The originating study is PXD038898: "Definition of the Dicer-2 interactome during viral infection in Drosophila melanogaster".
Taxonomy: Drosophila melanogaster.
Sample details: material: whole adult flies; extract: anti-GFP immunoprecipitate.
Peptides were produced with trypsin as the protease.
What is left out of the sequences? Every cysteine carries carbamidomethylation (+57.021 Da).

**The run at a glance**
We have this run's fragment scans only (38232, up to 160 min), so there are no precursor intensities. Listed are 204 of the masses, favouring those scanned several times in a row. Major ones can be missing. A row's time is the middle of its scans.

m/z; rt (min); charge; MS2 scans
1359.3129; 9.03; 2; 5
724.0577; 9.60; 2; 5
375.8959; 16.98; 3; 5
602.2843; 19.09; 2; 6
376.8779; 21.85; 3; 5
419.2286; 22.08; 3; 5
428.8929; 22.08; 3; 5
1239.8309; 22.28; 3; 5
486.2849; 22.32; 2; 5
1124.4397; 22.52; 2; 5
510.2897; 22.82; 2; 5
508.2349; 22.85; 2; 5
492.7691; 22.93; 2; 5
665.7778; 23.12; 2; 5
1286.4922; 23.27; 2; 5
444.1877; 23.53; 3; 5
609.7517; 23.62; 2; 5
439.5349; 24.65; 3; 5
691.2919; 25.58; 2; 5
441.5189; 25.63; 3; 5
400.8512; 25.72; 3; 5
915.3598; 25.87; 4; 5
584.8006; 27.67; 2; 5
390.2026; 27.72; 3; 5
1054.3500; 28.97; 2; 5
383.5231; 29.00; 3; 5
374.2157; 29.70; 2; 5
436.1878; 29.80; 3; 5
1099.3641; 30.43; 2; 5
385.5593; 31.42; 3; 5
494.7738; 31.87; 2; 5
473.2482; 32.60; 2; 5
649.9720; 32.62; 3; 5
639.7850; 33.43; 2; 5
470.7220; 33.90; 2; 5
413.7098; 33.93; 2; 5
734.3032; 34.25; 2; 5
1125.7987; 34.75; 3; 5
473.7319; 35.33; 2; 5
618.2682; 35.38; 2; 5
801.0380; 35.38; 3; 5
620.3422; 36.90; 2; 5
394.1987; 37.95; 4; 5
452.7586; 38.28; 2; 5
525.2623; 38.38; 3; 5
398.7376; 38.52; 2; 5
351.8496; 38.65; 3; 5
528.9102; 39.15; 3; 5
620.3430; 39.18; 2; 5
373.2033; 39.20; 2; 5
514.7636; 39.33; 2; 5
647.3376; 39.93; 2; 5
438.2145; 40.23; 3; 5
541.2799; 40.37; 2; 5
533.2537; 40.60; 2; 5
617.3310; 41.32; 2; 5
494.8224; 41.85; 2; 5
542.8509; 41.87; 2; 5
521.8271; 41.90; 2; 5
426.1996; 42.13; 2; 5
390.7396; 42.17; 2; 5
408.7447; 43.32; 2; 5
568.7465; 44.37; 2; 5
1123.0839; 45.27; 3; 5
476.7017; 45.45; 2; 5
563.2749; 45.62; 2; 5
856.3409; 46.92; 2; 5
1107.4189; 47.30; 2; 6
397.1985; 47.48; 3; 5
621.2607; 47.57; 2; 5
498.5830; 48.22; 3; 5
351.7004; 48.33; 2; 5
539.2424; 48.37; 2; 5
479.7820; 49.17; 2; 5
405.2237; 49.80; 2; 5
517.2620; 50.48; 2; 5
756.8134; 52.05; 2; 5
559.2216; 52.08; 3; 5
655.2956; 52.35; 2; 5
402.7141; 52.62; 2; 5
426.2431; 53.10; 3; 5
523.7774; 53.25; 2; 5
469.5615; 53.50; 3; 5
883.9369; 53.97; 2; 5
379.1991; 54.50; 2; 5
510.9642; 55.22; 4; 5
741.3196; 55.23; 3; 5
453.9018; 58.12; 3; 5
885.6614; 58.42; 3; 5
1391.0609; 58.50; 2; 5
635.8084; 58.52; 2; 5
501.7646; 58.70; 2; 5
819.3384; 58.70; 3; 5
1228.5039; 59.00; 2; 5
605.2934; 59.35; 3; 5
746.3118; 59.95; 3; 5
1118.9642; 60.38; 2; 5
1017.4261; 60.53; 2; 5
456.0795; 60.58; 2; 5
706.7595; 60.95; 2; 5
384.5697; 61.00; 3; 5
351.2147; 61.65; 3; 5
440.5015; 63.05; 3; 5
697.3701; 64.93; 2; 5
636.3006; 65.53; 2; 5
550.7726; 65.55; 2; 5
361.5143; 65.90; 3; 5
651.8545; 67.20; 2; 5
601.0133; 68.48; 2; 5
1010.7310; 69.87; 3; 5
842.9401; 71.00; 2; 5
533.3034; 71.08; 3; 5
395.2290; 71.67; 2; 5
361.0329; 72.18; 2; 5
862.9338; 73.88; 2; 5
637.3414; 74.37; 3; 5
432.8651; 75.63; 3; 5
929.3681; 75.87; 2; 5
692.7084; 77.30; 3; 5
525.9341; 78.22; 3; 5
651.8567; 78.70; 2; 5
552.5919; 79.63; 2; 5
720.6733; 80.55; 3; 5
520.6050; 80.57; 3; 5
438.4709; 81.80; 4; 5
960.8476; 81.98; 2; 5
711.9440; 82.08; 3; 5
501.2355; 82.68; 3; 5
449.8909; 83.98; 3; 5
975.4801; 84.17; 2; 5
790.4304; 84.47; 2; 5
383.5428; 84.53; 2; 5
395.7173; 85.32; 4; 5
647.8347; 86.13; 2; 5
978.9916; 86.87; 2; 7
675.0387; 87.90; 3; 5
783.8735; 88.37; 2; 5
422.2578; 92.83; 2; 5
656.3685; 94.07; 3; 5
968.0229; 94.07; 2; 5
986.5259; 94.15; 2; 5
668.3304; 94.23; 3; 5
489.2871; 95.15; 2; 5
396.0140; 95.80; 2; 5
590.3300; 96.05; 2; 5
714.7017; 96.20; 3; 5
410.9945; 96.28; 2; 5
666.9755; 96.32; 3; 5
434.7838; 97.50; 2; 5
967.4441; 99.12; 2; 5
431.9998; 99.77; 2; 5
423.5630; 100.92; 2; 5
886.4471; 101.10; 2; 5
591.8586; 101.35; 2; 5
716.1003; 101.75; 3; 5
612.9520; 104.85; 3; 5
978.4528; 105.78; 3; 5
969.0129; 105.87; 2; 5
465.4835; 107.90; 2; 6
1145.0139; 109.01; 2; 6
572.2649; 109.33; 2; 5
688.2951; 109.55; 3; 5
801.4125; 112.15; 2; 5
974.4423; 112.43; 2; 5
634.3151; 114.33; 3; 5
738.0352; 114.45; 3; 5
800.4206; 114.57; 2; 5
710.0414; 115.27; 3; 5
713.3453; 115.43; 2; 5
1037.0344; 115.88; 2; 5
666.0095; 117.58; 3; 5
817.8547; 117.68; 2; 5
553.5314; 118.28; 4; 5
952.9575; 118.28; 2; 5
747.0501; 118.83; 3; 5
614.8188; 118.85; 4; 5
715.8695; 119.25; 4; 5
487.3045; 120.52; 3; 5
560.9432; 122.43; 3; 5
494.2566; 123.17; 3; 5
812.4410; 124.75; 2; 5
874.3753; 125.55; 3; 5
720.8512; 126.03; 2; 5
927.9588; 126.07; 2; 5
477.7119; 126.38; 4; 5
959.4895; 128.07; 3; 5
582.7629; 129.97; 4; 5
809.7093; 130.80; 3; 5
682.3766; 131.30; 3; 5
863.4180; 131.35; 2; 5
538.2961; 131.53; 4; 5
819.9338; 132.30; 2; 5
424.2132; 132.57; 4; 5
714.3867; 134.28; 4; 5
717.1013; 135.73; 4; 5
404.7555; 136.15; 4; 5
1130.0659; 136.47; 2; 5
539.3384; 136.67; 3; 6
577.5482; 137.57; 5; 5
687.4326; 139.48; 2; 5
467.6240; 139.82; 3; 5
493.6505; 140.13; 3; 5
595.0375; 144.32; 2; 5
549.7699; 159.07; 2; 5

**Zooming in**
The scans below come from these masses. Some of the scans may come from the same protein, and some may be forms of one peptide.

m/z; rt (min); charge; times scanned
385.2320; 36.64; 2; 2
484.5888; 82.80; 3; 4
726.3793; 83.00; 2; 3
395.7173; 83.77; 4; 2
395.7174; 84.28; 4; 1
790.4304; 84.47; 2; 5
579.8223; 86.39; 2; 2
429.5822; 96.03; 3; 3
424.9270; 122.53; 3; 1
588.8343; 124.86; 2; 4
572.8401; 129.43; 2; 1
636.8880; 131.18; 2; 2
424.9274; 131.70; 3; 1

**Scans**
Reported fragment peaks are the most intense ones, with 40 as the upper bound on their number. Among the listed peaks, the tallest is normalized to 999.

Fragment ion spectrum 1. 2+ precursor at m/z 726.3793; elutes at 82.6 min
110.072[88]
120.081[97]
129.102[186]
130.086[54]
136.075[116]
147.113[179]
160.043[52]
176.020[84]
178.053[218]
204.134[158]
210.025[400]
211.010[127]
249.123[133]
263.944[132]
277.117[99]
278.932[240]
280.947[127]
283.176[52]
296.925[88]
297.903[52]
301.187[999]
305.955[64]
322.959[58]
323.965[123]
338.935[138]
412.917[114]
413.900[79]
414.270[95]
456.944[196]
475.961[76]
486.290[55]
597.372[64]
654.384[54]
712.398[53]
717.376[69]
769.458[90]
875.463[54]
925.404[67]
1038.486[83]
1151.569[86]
Peak assignments: 120.08 immonium F; 129.10 y1-18; 130.09 y1-17; 136.08 immonium Y; 147.11 y1; 204.13 y2; 249.12 a2; 277.12 b2; 283.18 y3-18; 301.19 y3; 414.27 y4; 717.38 precursor-18^2+; 769.46 y8; 925.40 b8; 1038.49 b9; 1151.57 b10
Peptide call: EFYDKGGQILPGK
Match confidence: very strong, 99%
Protein: RNA polymerase II transcriptional coactivator (Ssb-c31a, Q9VLR5)

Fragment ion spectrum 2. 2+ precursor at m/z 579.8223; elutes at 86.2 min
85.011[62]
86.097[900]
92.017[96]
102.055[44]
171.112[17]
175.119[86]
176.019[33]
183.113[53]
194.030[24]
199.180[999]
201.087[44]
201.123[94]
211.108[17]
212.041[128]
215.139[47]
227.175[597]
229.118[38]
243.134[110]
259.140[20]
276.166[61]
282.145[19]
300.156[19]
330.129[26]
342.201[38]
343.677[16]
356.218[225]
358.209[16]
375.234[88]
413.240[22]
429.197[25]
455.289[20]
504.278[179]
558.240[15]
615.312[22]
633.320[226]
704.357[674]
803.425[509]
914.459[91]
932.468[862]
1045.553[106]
Peak assignments: 86.10 immonium L/I; 102.06 immonium E; 171.11 internal VA; 175.12 y1; 183.11 internal VT-18; 199.18 a2; 201.09 internal AE; 201.12 internal VT; 211.11 internal EV-18; 215.14 internal LE-28; 227.18 b2; 229.12 internal EV; 243.13 internal LE; 259.14 y2-17; 276.17 y2; 282.15 internal EVA-18; 300.16 internal EVA; 330.13 internal AEE; 342.20 internal LEV; 343.68 y6-18^2+; 356.22 b3; 358.21 y3-17; 375.23 y3; 413.24 internal LEVA; 429.20 internal EVAE; 455.29 b4; 504.28 y4; 615.31 y5-18; 633.32 y5; 704.36 y6; 803.43 y7; 914.46 y8-18; 932.47 y8; 1045.55 y9
Peptide call: LLEVAEEVTR
Match confidence: very strong, 99%
Protein: RNA polymerase II transcriptional coactivator (Ssb-c31a, Q9VLR5)

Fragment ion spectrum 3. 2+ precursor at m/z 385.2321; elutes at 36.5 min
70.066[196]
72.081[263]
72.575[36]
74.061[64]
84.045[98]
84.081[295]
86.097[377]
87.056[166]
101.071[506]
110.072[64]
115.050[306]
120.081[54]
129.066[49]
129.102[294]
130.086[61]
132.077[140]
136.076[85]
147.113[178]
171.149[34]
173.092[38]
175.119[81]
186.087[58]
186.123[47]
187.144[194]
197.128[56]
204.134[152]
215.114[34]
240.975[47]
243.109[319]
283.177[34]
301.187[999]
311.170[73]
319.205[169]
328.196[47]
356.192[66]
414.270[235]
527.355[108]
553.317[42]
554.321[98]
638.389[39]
Relative to scan 1, the neutral mass is about 682.29 Da lighter. Shared peaks include scan 1's y1, y2, y3 and y4. Shifted by that mass: that scan's b8 to 243.11 (b3 here), b9 to 356.19 (b4 here).
Peak assignments: 70.07 immonium P; 84.05 immonium Q-17; 84.08 immonium K-17; 86.10 immonium L/I; 87.06 a2; 101.07 immonium Q; 115.05 b2; 129.10 y1-18; 130.09 y1-17; 147.11 y1; 186.09 internal GQ; 186.12 y2-18; 204.13 y2; 215.11 a3; 243.11 b3; 283.18 y3-18; 301.19 y3; 328.20 a4; 356.19 b4; 414.27 y4; 527.36 y5; 638.39 y6-17
Peptide call: GGQILPGK
Match confidence: very strong, 99%
Protein: RNA polymerase II transcriptional coactivator (Ssb-c31a, Q9VLR5)

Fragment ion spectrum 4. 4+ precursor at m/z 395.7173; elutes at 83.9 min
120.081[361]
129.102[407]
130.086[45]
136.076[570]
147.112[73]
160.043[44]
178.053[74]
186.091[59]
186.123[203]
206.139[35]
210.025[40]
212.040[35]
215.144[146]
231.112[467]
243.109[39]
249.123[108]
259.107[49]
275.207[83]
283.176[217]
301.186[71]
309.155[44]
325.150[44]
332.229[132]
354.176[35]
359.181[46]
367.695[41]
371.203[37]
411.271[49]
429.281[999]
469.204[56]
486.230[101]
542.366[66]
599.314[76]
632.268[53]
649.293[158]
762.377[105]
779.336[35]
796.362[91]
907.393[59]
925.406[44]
Against scan 1, the neutral mass is about 128.10 Da heavier. The peaks in common include that scan's b8 and y1. Moved by the same mass: scan 1's y2 to 332.23 (y3 here), y3 to 429.28 (y4 here), y4 to 542.37 (y5 here).
Peak assignments: 120.08 immonium F; 129.10 y1-18; 130.09 y1-17; 136.08 immonium Y; 147.11 y1; 186.12 internal KG; 215.14 y4^2+; 243.11 internal GGQ; 249.12 a2; 259.11 b2-18; 275.21 y2; 283.18 internal PGK; 332.23 y3; 371.20 internal KGGQ; 411.27 y4-18; 429.28 y4; 542.37 y5; 779.34 b7-18; 907.39 b8-18; 925.41 b8
Peptide call: EFYDKGGQILPGKK
Match confidence: strong, 90%
Protein: RNA polymerase II transcriptional coactivator (Ssb-c31a, Q9VLR5)

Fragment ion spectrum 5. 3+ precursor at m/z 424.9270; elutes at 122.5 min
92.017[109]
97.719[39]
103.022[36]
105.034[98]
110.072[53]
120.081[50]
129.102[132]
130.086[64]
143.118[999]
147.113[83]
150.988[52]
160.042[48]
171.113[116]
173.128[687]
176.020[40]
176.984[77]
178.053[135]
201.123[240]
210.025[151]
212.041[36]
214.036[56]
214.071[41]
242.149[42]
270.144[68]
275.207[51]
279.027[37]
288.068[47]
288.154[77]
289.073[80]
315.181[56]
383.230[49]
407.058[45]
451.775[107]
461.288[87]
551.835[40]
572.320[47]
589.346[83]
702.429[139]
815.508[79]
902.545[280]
Peak assignments: 129.10 y1-18; 130.09 y1-17; 143.12 a2; 147.11 y1; 171.11 b2; 173.13 internal IS-28; 201.12 internal IS; 242.15 internal IQ; 270.14 internal SLS-18; 275.21 y2; 288.15 internal SLS; 315.18 internal WK; 451.78 y7^2+; 461.29 y3; 551.84 y9^2+; 572.32 y4-17; 589.35 y4; 702.43 y5; 815.51 y6; 902.55 y7
Peptide call: GISLSLIQWKK
Match confidence: very strong, 99%
Protein: RNA polymerase II transcriptional coactivator (Ssb-c31a, Q9VLR5)

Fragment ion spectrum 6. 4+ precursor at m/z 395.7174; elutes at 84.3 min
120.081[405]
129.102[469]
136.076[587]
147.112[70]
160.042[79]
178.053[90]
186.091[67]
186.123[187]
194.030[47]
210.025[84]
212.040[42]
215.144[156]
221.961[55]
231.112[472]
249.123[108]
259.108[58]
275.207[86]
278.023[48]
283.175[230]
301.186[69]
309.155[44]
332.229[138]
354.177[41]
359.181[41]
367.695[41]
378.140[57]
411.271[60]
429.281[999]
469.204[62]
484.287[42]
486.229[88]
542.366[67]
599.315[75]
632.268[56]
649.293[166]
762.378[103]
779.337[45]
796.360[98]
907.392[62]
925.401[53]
The same precursor as scan 4 and at about the same time. Recurring here: that scan's b8, y1, y2, y3, y4, y4^2+ and y5.
Peak assignments: 120.08 immonium F; 129.10 y1-18; 136.08 immonium Y; 147.11 y1; 186.12 internal KG; 215.14 y4^2+; 249.12 a2; 259.11 b2-18; 275.21 y2; 283.18 internal PGK; 332.23 y3; 411.27 y4-18; 429.28 y4; 542.37 y5; 779.34 b7-18; 907.39 b8-18; 925.40 b8
Peptide call: EFYDKGGQILPGKK
Match confidence: strong, 90%
Protein: RNA polymerase II transcriptional coactivator (Ssb-c31a, Q9VLR5)

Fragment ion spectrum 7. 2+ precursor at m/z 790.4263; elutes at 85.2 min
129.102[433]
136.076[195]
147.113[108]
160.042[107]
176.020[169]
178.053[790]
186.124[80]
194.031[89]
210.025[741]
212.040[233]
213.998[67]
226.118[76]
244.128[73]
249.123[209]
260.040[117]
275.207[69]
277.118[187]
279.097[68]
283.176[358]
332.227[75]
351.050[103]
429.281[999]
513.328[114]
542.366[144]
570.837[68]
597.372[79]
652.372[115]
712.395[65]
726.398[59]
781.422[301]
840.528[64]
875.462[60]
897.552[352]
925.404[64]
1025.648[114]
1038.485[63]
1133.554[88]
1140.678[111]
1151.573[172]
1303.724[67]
Same neutral mass as scan 4, at another charge. The peaks in common include that scan's b8, y1, y2, y3, y4 and y5.
Peak assignments: 129.10 y1-18; 136.08 immonium Y; 147.11 y1; 186.12 internal KG; 244.13 internal DK; 249.12 a2; 275.21 y2; 277.12 b2; 279.10 internal YD; 283.18 internal PGK; 332.23 y3; 429.28 y4; 513.33 y10^2+; 542.37 y5; 570.84 y11^2+; 652.37 y12^2+; 781.42 precursor-18^2+; 840.53 y8; 897.55 y9; 925.40 b8; 1025.65 y10; 1038.49 b9; 1133.55 b10-18; 1140.68 y11; 1151.57 b10; 1303.72 y12
Peptide call: EFYDKGGQILPGKK
Match confidence: very strong, 99%
Protein: RNA polymerase II transcriptional coactivator (Ssb-c31a, Q9VLR5)

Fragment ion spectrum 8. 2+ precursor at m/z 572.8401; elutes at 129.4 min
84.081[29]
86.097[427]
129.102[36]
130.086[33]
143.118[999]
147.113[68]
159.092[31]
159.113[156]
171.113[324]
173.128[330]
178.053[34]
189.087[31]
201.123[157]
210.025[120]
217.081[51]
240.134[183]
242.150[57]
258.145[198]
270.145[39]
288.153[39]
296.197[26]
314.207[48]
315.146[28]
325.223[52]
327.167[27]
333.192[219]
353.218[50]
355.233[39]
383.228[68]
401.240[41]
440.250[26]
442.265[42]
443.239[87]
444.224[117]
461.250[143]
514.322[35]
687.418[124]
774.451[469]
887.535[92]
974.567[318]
Relative to scan 5, the neutral mass is about 128.09 Da lighter. Shared peaks include scan 5's b2 and y1. Moved by the same mass: scan 5's y3 to 333.19 (y2 here), y4 to 461.25 (y3 here), y6 to 687.42 (y5 here), y7 to 774.45 (y6 here).
Peak assignments: 84.08 immonium K-17; 86.10 immonium L/I; 129.10 y1-18; 130.09 y1-17; 143.12 a2; 147.11 y1; 159.09 immonium W; 171.11 b2; 173.13 internal IS-28; 201.12 internal IS; 240.13 b3-18; 242.15 internal IQ; 258.15 b3; 270.15 internal SLS-18; 288.15 internal SLS; 296.20 internal ISL-18; 314.21 internal ISL; 315.15 internal QW; 333.19 y2; 353.22 b4-18; 355.23 internal LIQ; 401.24 internal ISLS; 440.25 b5-18; 442.27 internal SLIQ; 443.24 y3-18; 444.22 y3-17; 461.25 y3; 687.42 y5; 774.45 y6; 887.54 y7; 974.57 y8
Peptide call: GISLSLIQWK
Match confidence: very strong, 99%
Protein: RNA polymerase II transcriptional coactivator (Ssb-c31a, Q9VLR5)

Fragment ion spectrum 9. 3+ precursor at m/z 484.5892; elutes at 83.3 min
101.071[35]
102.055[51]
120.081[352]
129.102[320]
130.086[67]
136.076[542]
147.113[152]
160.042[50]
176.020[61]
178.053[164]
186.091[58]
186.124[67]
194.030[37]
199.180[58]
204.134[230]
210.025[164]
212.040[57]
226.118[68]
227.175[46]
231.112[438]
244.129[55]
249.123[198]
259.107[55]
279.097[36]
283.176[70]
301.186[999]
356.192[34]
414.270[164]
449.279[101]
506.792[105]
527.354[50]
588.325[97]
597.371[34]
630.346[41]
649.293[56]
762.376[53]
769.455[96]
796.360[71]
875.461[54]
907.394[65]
The same neutral mass as scan 1, at another charge. Recurring here: that scan's y1, y2, y3, y4 and y8.
Peak assignments: 101.07 immonium Q; 102.06 a1; 120.08 immonium F; 129.10 y1-18; 130.09 y1-17; 136.08 immonium Y; 147.11 y1; 186.12 y2-18; 199.18 internal IL-28; 204.13 y2; 227.18 internal IL; 244.13 internal DK; 249.12 a2; 259.11 b2-18; 279.10 internal YD; 283.18 y3-18; 301.19 y3; 356.19 internal GGQI; 414.27 y4; 449.28 y9^2+; 506.79 y10^2+; 527.35 y5; 588.33 y11^2+; 769.46 y8; 907.39 b8-18
Peptide call: EFYDKGGQILPGK
Match confidence: very strong, 99%
Protein: RNA polymerase II transcriptional coactivator (Ssb-c31a, Q9VLR5)

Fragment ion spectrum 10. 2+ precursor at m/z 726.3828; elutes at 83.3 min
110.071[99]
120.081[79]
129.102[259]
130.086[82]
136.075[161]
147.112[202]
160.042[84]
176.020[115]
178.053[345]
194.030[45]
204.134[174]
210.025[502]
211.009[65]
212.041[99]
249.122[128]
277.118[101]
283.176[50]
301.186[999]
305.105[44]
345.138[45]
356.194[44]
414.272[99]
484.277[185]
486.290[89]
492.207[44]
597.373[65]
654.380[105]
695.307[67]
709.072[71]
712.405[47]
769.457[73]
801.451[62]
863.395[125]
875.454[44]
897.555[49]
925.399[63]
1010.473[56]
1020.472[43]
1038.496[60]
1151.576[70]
Same neutral mass as scan 9, at another charge and at about the same time. Shared peaks include that scan's y1, y2, y3, y4 and y8.
Peak assignments: 120.08 immonium F; 129.10 y1-18; 130.09 y1-17; 136.08 immonium Y; 147.11 y1; 204.13 y2; 249.12 a2; 277.12 b2; 283.18 y3-18; 301.19 y3; 356.19 internal GGQI; 414.27 y4; 769.46 y8; 897.56 y9; 925.40 b8; 1020.47 b9-18; 1038.50 b9; 1151.58 b10
Peptide call: EFYDKGGQILPGK
Match confidence: very strong, 99%
Protein: RNA polymerase II transcriptional coactivator (Ssb-c31a, Q9VLR5)

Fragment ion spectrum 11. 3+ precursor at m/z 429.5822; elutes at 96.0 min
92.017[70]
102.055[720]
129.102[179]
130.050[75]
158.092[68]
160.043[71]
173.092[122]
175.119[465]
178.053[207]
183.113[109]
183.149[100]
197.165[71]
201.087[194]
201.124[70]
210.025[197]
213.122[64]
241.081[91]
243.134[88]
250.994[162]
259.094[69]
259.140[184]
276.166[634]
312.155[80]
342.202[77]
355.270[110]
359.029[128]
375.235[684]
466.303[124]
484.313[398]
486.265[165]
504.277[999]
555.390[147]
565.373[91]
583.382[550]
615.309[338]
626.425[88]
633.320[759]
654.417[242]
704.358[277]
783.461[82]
Against scan 2, this peptide measures about 128.09 Da heavier. Recurring here: scan 2's y1, y2, y3, y4, y5 and y6. Shifted by that mass: scan 2's b2 to 355.27 (b3 here), b3 to 484.31 (b4 here), b4 to 583.38 (b5 here).
Peak assignments: 102.06 immonium E; 158.09 y1-17; 173.09 internal AE-28; 175.12 y1; 183.11 internal VT-18; 201.09 internal AE; 201.12 internal VT; 241.08 internal EE-18; 243.13 internal LE; 259.09 internal EE; 259.14 y2-17; 276.17 y2; 342.20 internal LEV; 355.27 b3; 375.24 y3; 466.30 b4-18; 484.31 b4; 486.27 y4-18; 504.28 y4; 555.39 a5; 565.37 b5-18; 583.38 b5; 615.31 y5-18; 626.43 a6; 633.32 y5; 654.42 b6; 704.36 y6; 783.46 b7
Peptide call: KLLEVAEEVTR
Match confidence: very strong, 99%
Protein: RNA polymerase II transcriptional coactivator (Ssb-c31a, Q9VLR5)

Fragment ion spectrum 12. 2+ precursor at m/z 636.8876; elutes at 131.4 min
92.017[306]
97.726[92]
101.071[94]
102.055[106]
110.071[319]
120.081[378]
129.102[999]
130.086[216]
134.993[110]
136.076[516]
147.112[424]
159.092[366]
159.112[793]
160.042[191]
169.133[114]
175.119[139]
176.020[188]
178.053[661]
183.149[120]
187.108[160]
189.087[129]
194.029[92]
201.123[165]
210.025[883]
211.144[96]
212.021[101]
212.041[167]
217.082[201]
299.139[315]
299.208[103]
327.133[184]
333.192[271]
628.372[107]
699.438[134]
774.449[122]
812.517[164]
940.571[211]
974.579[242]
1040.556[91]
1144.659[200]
Against scan 8, the neutral mass is about 128.10 Da heavier. Shared peaks include scan 8's y1, y2, y6 and y8. Moved by the same mass: that scan's b2 to 299.21 (b3 here).
Peak assignments: 101.07 immonium Q; 129.10 y1-18; 130.09 y1-17; 147.11 y1; 159.09 immonium W; 299.21 b3; 333.19 y2; 628.37 precursor-17^2+; 699.44 b7; 774.45 y6; 812.52 b8; 940.57 b9; 974.58 y8; 1144.66 y10
Peptide call: KGISLSLIQWK
Match confidence: very strong, 99%
Protein: RNA polymerase II transcriptional coactivator (Ssb-c31a, Q9VLR5)

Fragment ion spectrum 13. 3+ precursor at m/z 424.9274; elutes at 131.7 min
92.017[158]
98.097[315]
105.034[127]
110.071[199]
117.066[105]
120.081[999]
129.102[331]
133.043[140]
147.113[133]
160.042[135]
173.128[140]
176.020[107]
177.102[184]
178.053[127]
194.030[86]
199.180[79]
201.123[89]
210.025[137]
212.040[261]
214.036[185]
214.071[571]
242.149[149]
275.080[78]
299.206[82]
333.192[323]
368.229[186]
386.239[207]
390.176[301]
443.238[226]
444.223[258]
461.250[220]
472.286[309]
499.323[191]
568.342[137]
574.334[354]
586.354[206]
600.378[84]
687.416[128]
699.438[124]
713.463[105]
Same neutral mass as scan 12, in a different charge state and at about the same time. Shared peaks include that scan's b3, b7, y1 and y2.
Peak assignments: 129.10 y1-18; 147.11 y1; 299.21 b3; 333.19 y2; 368.23 b4-18; 386.24 b4; 443.24 y3-18; 444.22 y3-17; 461.25 y3; 499.32 b5; 568.34 b6-18; 574.33 y4; 586.35 b6; 687.42 y5; 699.44 b7
Peptide call: KGISLSLIQWK
Match confidence: very strong, 99%
Protein: RNA polymerase II transcriptional coactivator (Ssb-c31a, Q9VLR5)

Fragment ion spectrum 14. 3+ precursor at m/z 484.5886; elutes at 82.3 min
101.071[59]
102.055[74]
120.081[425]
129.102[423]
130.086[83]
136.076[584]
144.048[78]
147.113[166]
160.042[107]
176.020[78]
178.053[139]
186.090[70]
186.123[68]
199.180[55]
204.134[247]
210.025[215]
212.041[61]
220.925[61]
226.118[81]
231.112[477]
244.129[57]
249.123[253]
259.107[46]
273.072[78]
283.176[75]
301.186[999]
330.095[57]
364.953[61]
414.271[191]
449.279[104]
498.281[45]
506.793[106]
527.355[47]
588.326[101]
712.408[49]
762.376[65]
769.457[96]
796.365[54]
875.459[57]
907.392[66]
Same neutral mass as scan 1, in a different charge state and at about the same time. The peaks in common include that scan's y1, y2, y3, y4 and y8.
Peak assignments: 101.07 immonium Q; 102.06 a1; 120.08 immonium F; 129.10 y1-18; 130.09 y1-17; 136.08 immonium Y; 147.11 y1; 186.12 y2-18; 204.13 y2; 244.13 internal DK; 249.12 a2; 259.11 b2-18; 283.18 y3-18; 301.19 y3; 414.27 y4; 449.28 y9^2+; 498.28 y10-17^2+; 506.79 y10^2+; 527.36 y5; 588.33 y11^2+; 769.46 y8; 907.39 b8-18
Peptide call: EFYDKGGQILPGK
Match confidence: very strong, 99%
Protein: RNA polymerase II transcriptional coactivator (Ssb-c31a, Q9VLR5)

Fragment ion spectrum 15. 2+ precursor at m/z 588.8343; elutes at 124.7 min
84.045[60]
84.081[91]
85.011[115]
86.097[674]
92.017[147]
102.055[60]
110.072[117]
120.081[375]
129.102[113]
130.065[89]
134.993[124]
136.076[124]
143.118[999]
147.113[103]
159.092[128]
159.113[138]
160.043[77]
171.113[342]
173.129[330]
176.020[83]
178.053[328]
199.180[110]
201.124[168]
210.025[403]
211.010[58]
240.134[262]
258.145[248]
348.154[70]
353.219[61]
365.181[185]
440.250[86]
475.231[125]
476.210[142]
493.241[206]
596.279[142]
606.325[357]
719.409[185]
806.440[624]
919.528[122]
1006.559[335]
Against scan 8, the neutral mass is about 31.99 Da heavier. Recurring here: scan 8's b2, b3 and y1. Shifted by that mass: that scan's y2 to 365.18, y3 to 493.24, y5 to 719.41, y6 to 806.44, y7 to 919.53.
Peak assignments: 84.05 immonium Q-17; 84.08 immonium K-17; 86.10 immonium L/I; 129.10 y1-18; 143.12 a2; 147.11 y1; 159.09 immonium W; 171.11 b2; 173.13 internal IS-28; 201.12 internal IS; 240.13 b3-18; 258.15 b3; 348.15 y2-17; 353.22 b4-18; 365.18 y2; 440.25 b5-18; 475.23 y3-18; 476.21 y3-17; 493.24 y3; 606.33 y4; 719.41 y5; 806.44 y6; 919.53 y7; 1006.56 y8
Peptide call: GISLSLIQW[Dioxidation]K
Match confidence: strong, 90%
Protein: RNA polymerase II transcriptional coactivator (Ssb-c31a, Q9VLR5)

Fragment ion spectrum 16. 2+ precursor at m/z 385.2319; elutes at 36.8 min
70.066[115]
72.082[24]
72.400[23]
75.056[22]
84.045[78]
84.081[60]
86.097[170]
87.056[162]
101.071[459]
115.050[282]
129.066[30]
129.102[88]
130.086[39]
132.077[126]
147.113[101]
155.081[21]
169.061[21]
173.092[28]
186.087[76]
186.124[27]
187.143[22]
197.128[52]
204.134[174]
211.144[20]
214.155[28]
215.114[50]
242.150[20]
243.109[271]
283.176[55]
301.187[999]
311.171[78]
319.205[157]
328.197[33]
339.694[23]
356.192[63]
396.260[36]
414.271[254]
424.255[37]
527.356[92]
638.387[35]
Same precursor as scan 3 and at about the same time. Shared peaks include that scan's b2, b3, b4, y1, y2, y3, y4 and y5.
Peak assignments: 70.07 immonium P; 84.05 immonium Q-17; 84.08 immonium K-17; 86.10 immonium L/I; 87.06 a2; 101.07 immonium Q; 115.05 b2; 129.10 y1-18; 130.09 y1-17; 147.11 y1; 155.08 internal PG; 186.09 internal GQ; 186.12 y2-18; 204.13 y2; 211.14 internal LP; 214.16 internal QI-28; 215.11 a3; 242.15 internal QI; 243.11 b3; 283.18 y3-18; 301.19 y3; 328.20 a4; 356.19 b4; 396.26 y4-18; 414.27 y4; 527.36 y5; 638.39 y6-17
Peptide call: GGQILPGK
Match confidence: very strong, 99%
Protein: RNA polymerase II transcriptional coactivator (Ssb-c31a, Q9VLR5)

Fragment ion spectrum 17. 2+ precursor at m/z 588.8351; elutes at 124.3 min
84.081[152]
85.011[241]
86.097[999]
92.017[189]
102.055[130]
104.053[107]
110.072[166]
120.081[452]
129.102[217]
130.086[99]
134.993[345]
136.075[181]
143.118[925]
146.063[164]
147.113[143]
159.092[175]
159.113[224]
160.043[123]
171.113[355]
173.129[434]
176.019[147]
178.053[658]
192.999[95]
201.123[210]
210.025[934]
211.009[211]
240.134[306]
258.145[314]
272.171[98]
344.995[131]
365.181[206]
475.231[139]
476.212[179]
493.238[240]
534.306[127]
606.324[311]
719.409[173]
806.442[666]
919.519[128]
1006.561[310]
The same precursor as scan 15 and at about the same time. Shared peaks include that scan's y1, y2, y3, y4, y5, y6, y7 and y8.
Peak assignments: 84.08 immonium K-17; 86.10 immonium L/I; 129.10 y1-18; 130.09 y1-17; 143.12 a2; 147.11 y1; 159.09 immonium W; 171.11 b2; 173.13 internal IS-28; 201.12 internal IS; 240.13 b3-18; 258.15 b3; 365.18 y2; 475.23 y3-18; 476.21 y3-17; 493.24 y3; 606.32 y4; 719.41 y5; 806.44 y6; 919.52 y7; 1006.56 y8
Peptide call: GISLSLIQW[Dioxidation]K
Match confidence: strong, 90%
Protein: RNA polymerase II transcriptional coactivator (Ssb-c31a, Q9VLR5)

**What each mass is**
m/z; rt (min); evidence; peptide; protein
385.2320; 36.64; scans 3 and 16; GGQILPGK; Ssb-c31a
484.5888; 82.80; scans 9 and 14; EFYDKGGQILPGK; Ssb-c31a
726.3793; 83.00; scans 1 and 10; EFYDKGGQILPGK; Ssb-c31a
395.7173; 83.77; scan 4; EFYDKGGQILPGKK; Ssb-c31a
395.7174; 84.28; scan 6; EFYDKGGQILPGKK; Ssb-c31a
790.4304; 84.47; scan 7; EFYDKGGQILPGKK; Ssb-c31a
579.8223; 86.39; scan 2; LLEVAEEVTR; Ssb-c31a
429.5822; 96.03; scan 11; KLLEVAEEVTR; Ssb-c31a
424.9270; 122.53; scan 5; GISLSLIQWKK; Ssb-c31a
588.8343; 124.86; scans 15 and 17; GISLSLIQW[Dioxidation]K; Ssb-c31a
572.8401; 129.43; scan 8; GISLSLIQWK; Ssb-c31a
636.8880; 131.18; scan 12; KGISLSLIQWK; Ssb-c31a
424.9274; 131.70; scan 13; KGISLSLIQWK; Ssb-c31a

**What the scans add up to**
- Scans 1, 2, 3, 4, 5, 6, 7, 8, 9, 10, 11, 12, 13, 14, 15, 16 and 17: 8 peptides of RNA polymerase II transcriptional coactivator (Ssb-c31a, Q9VLR5). These scans cover residues 72-106 of its 110 residues.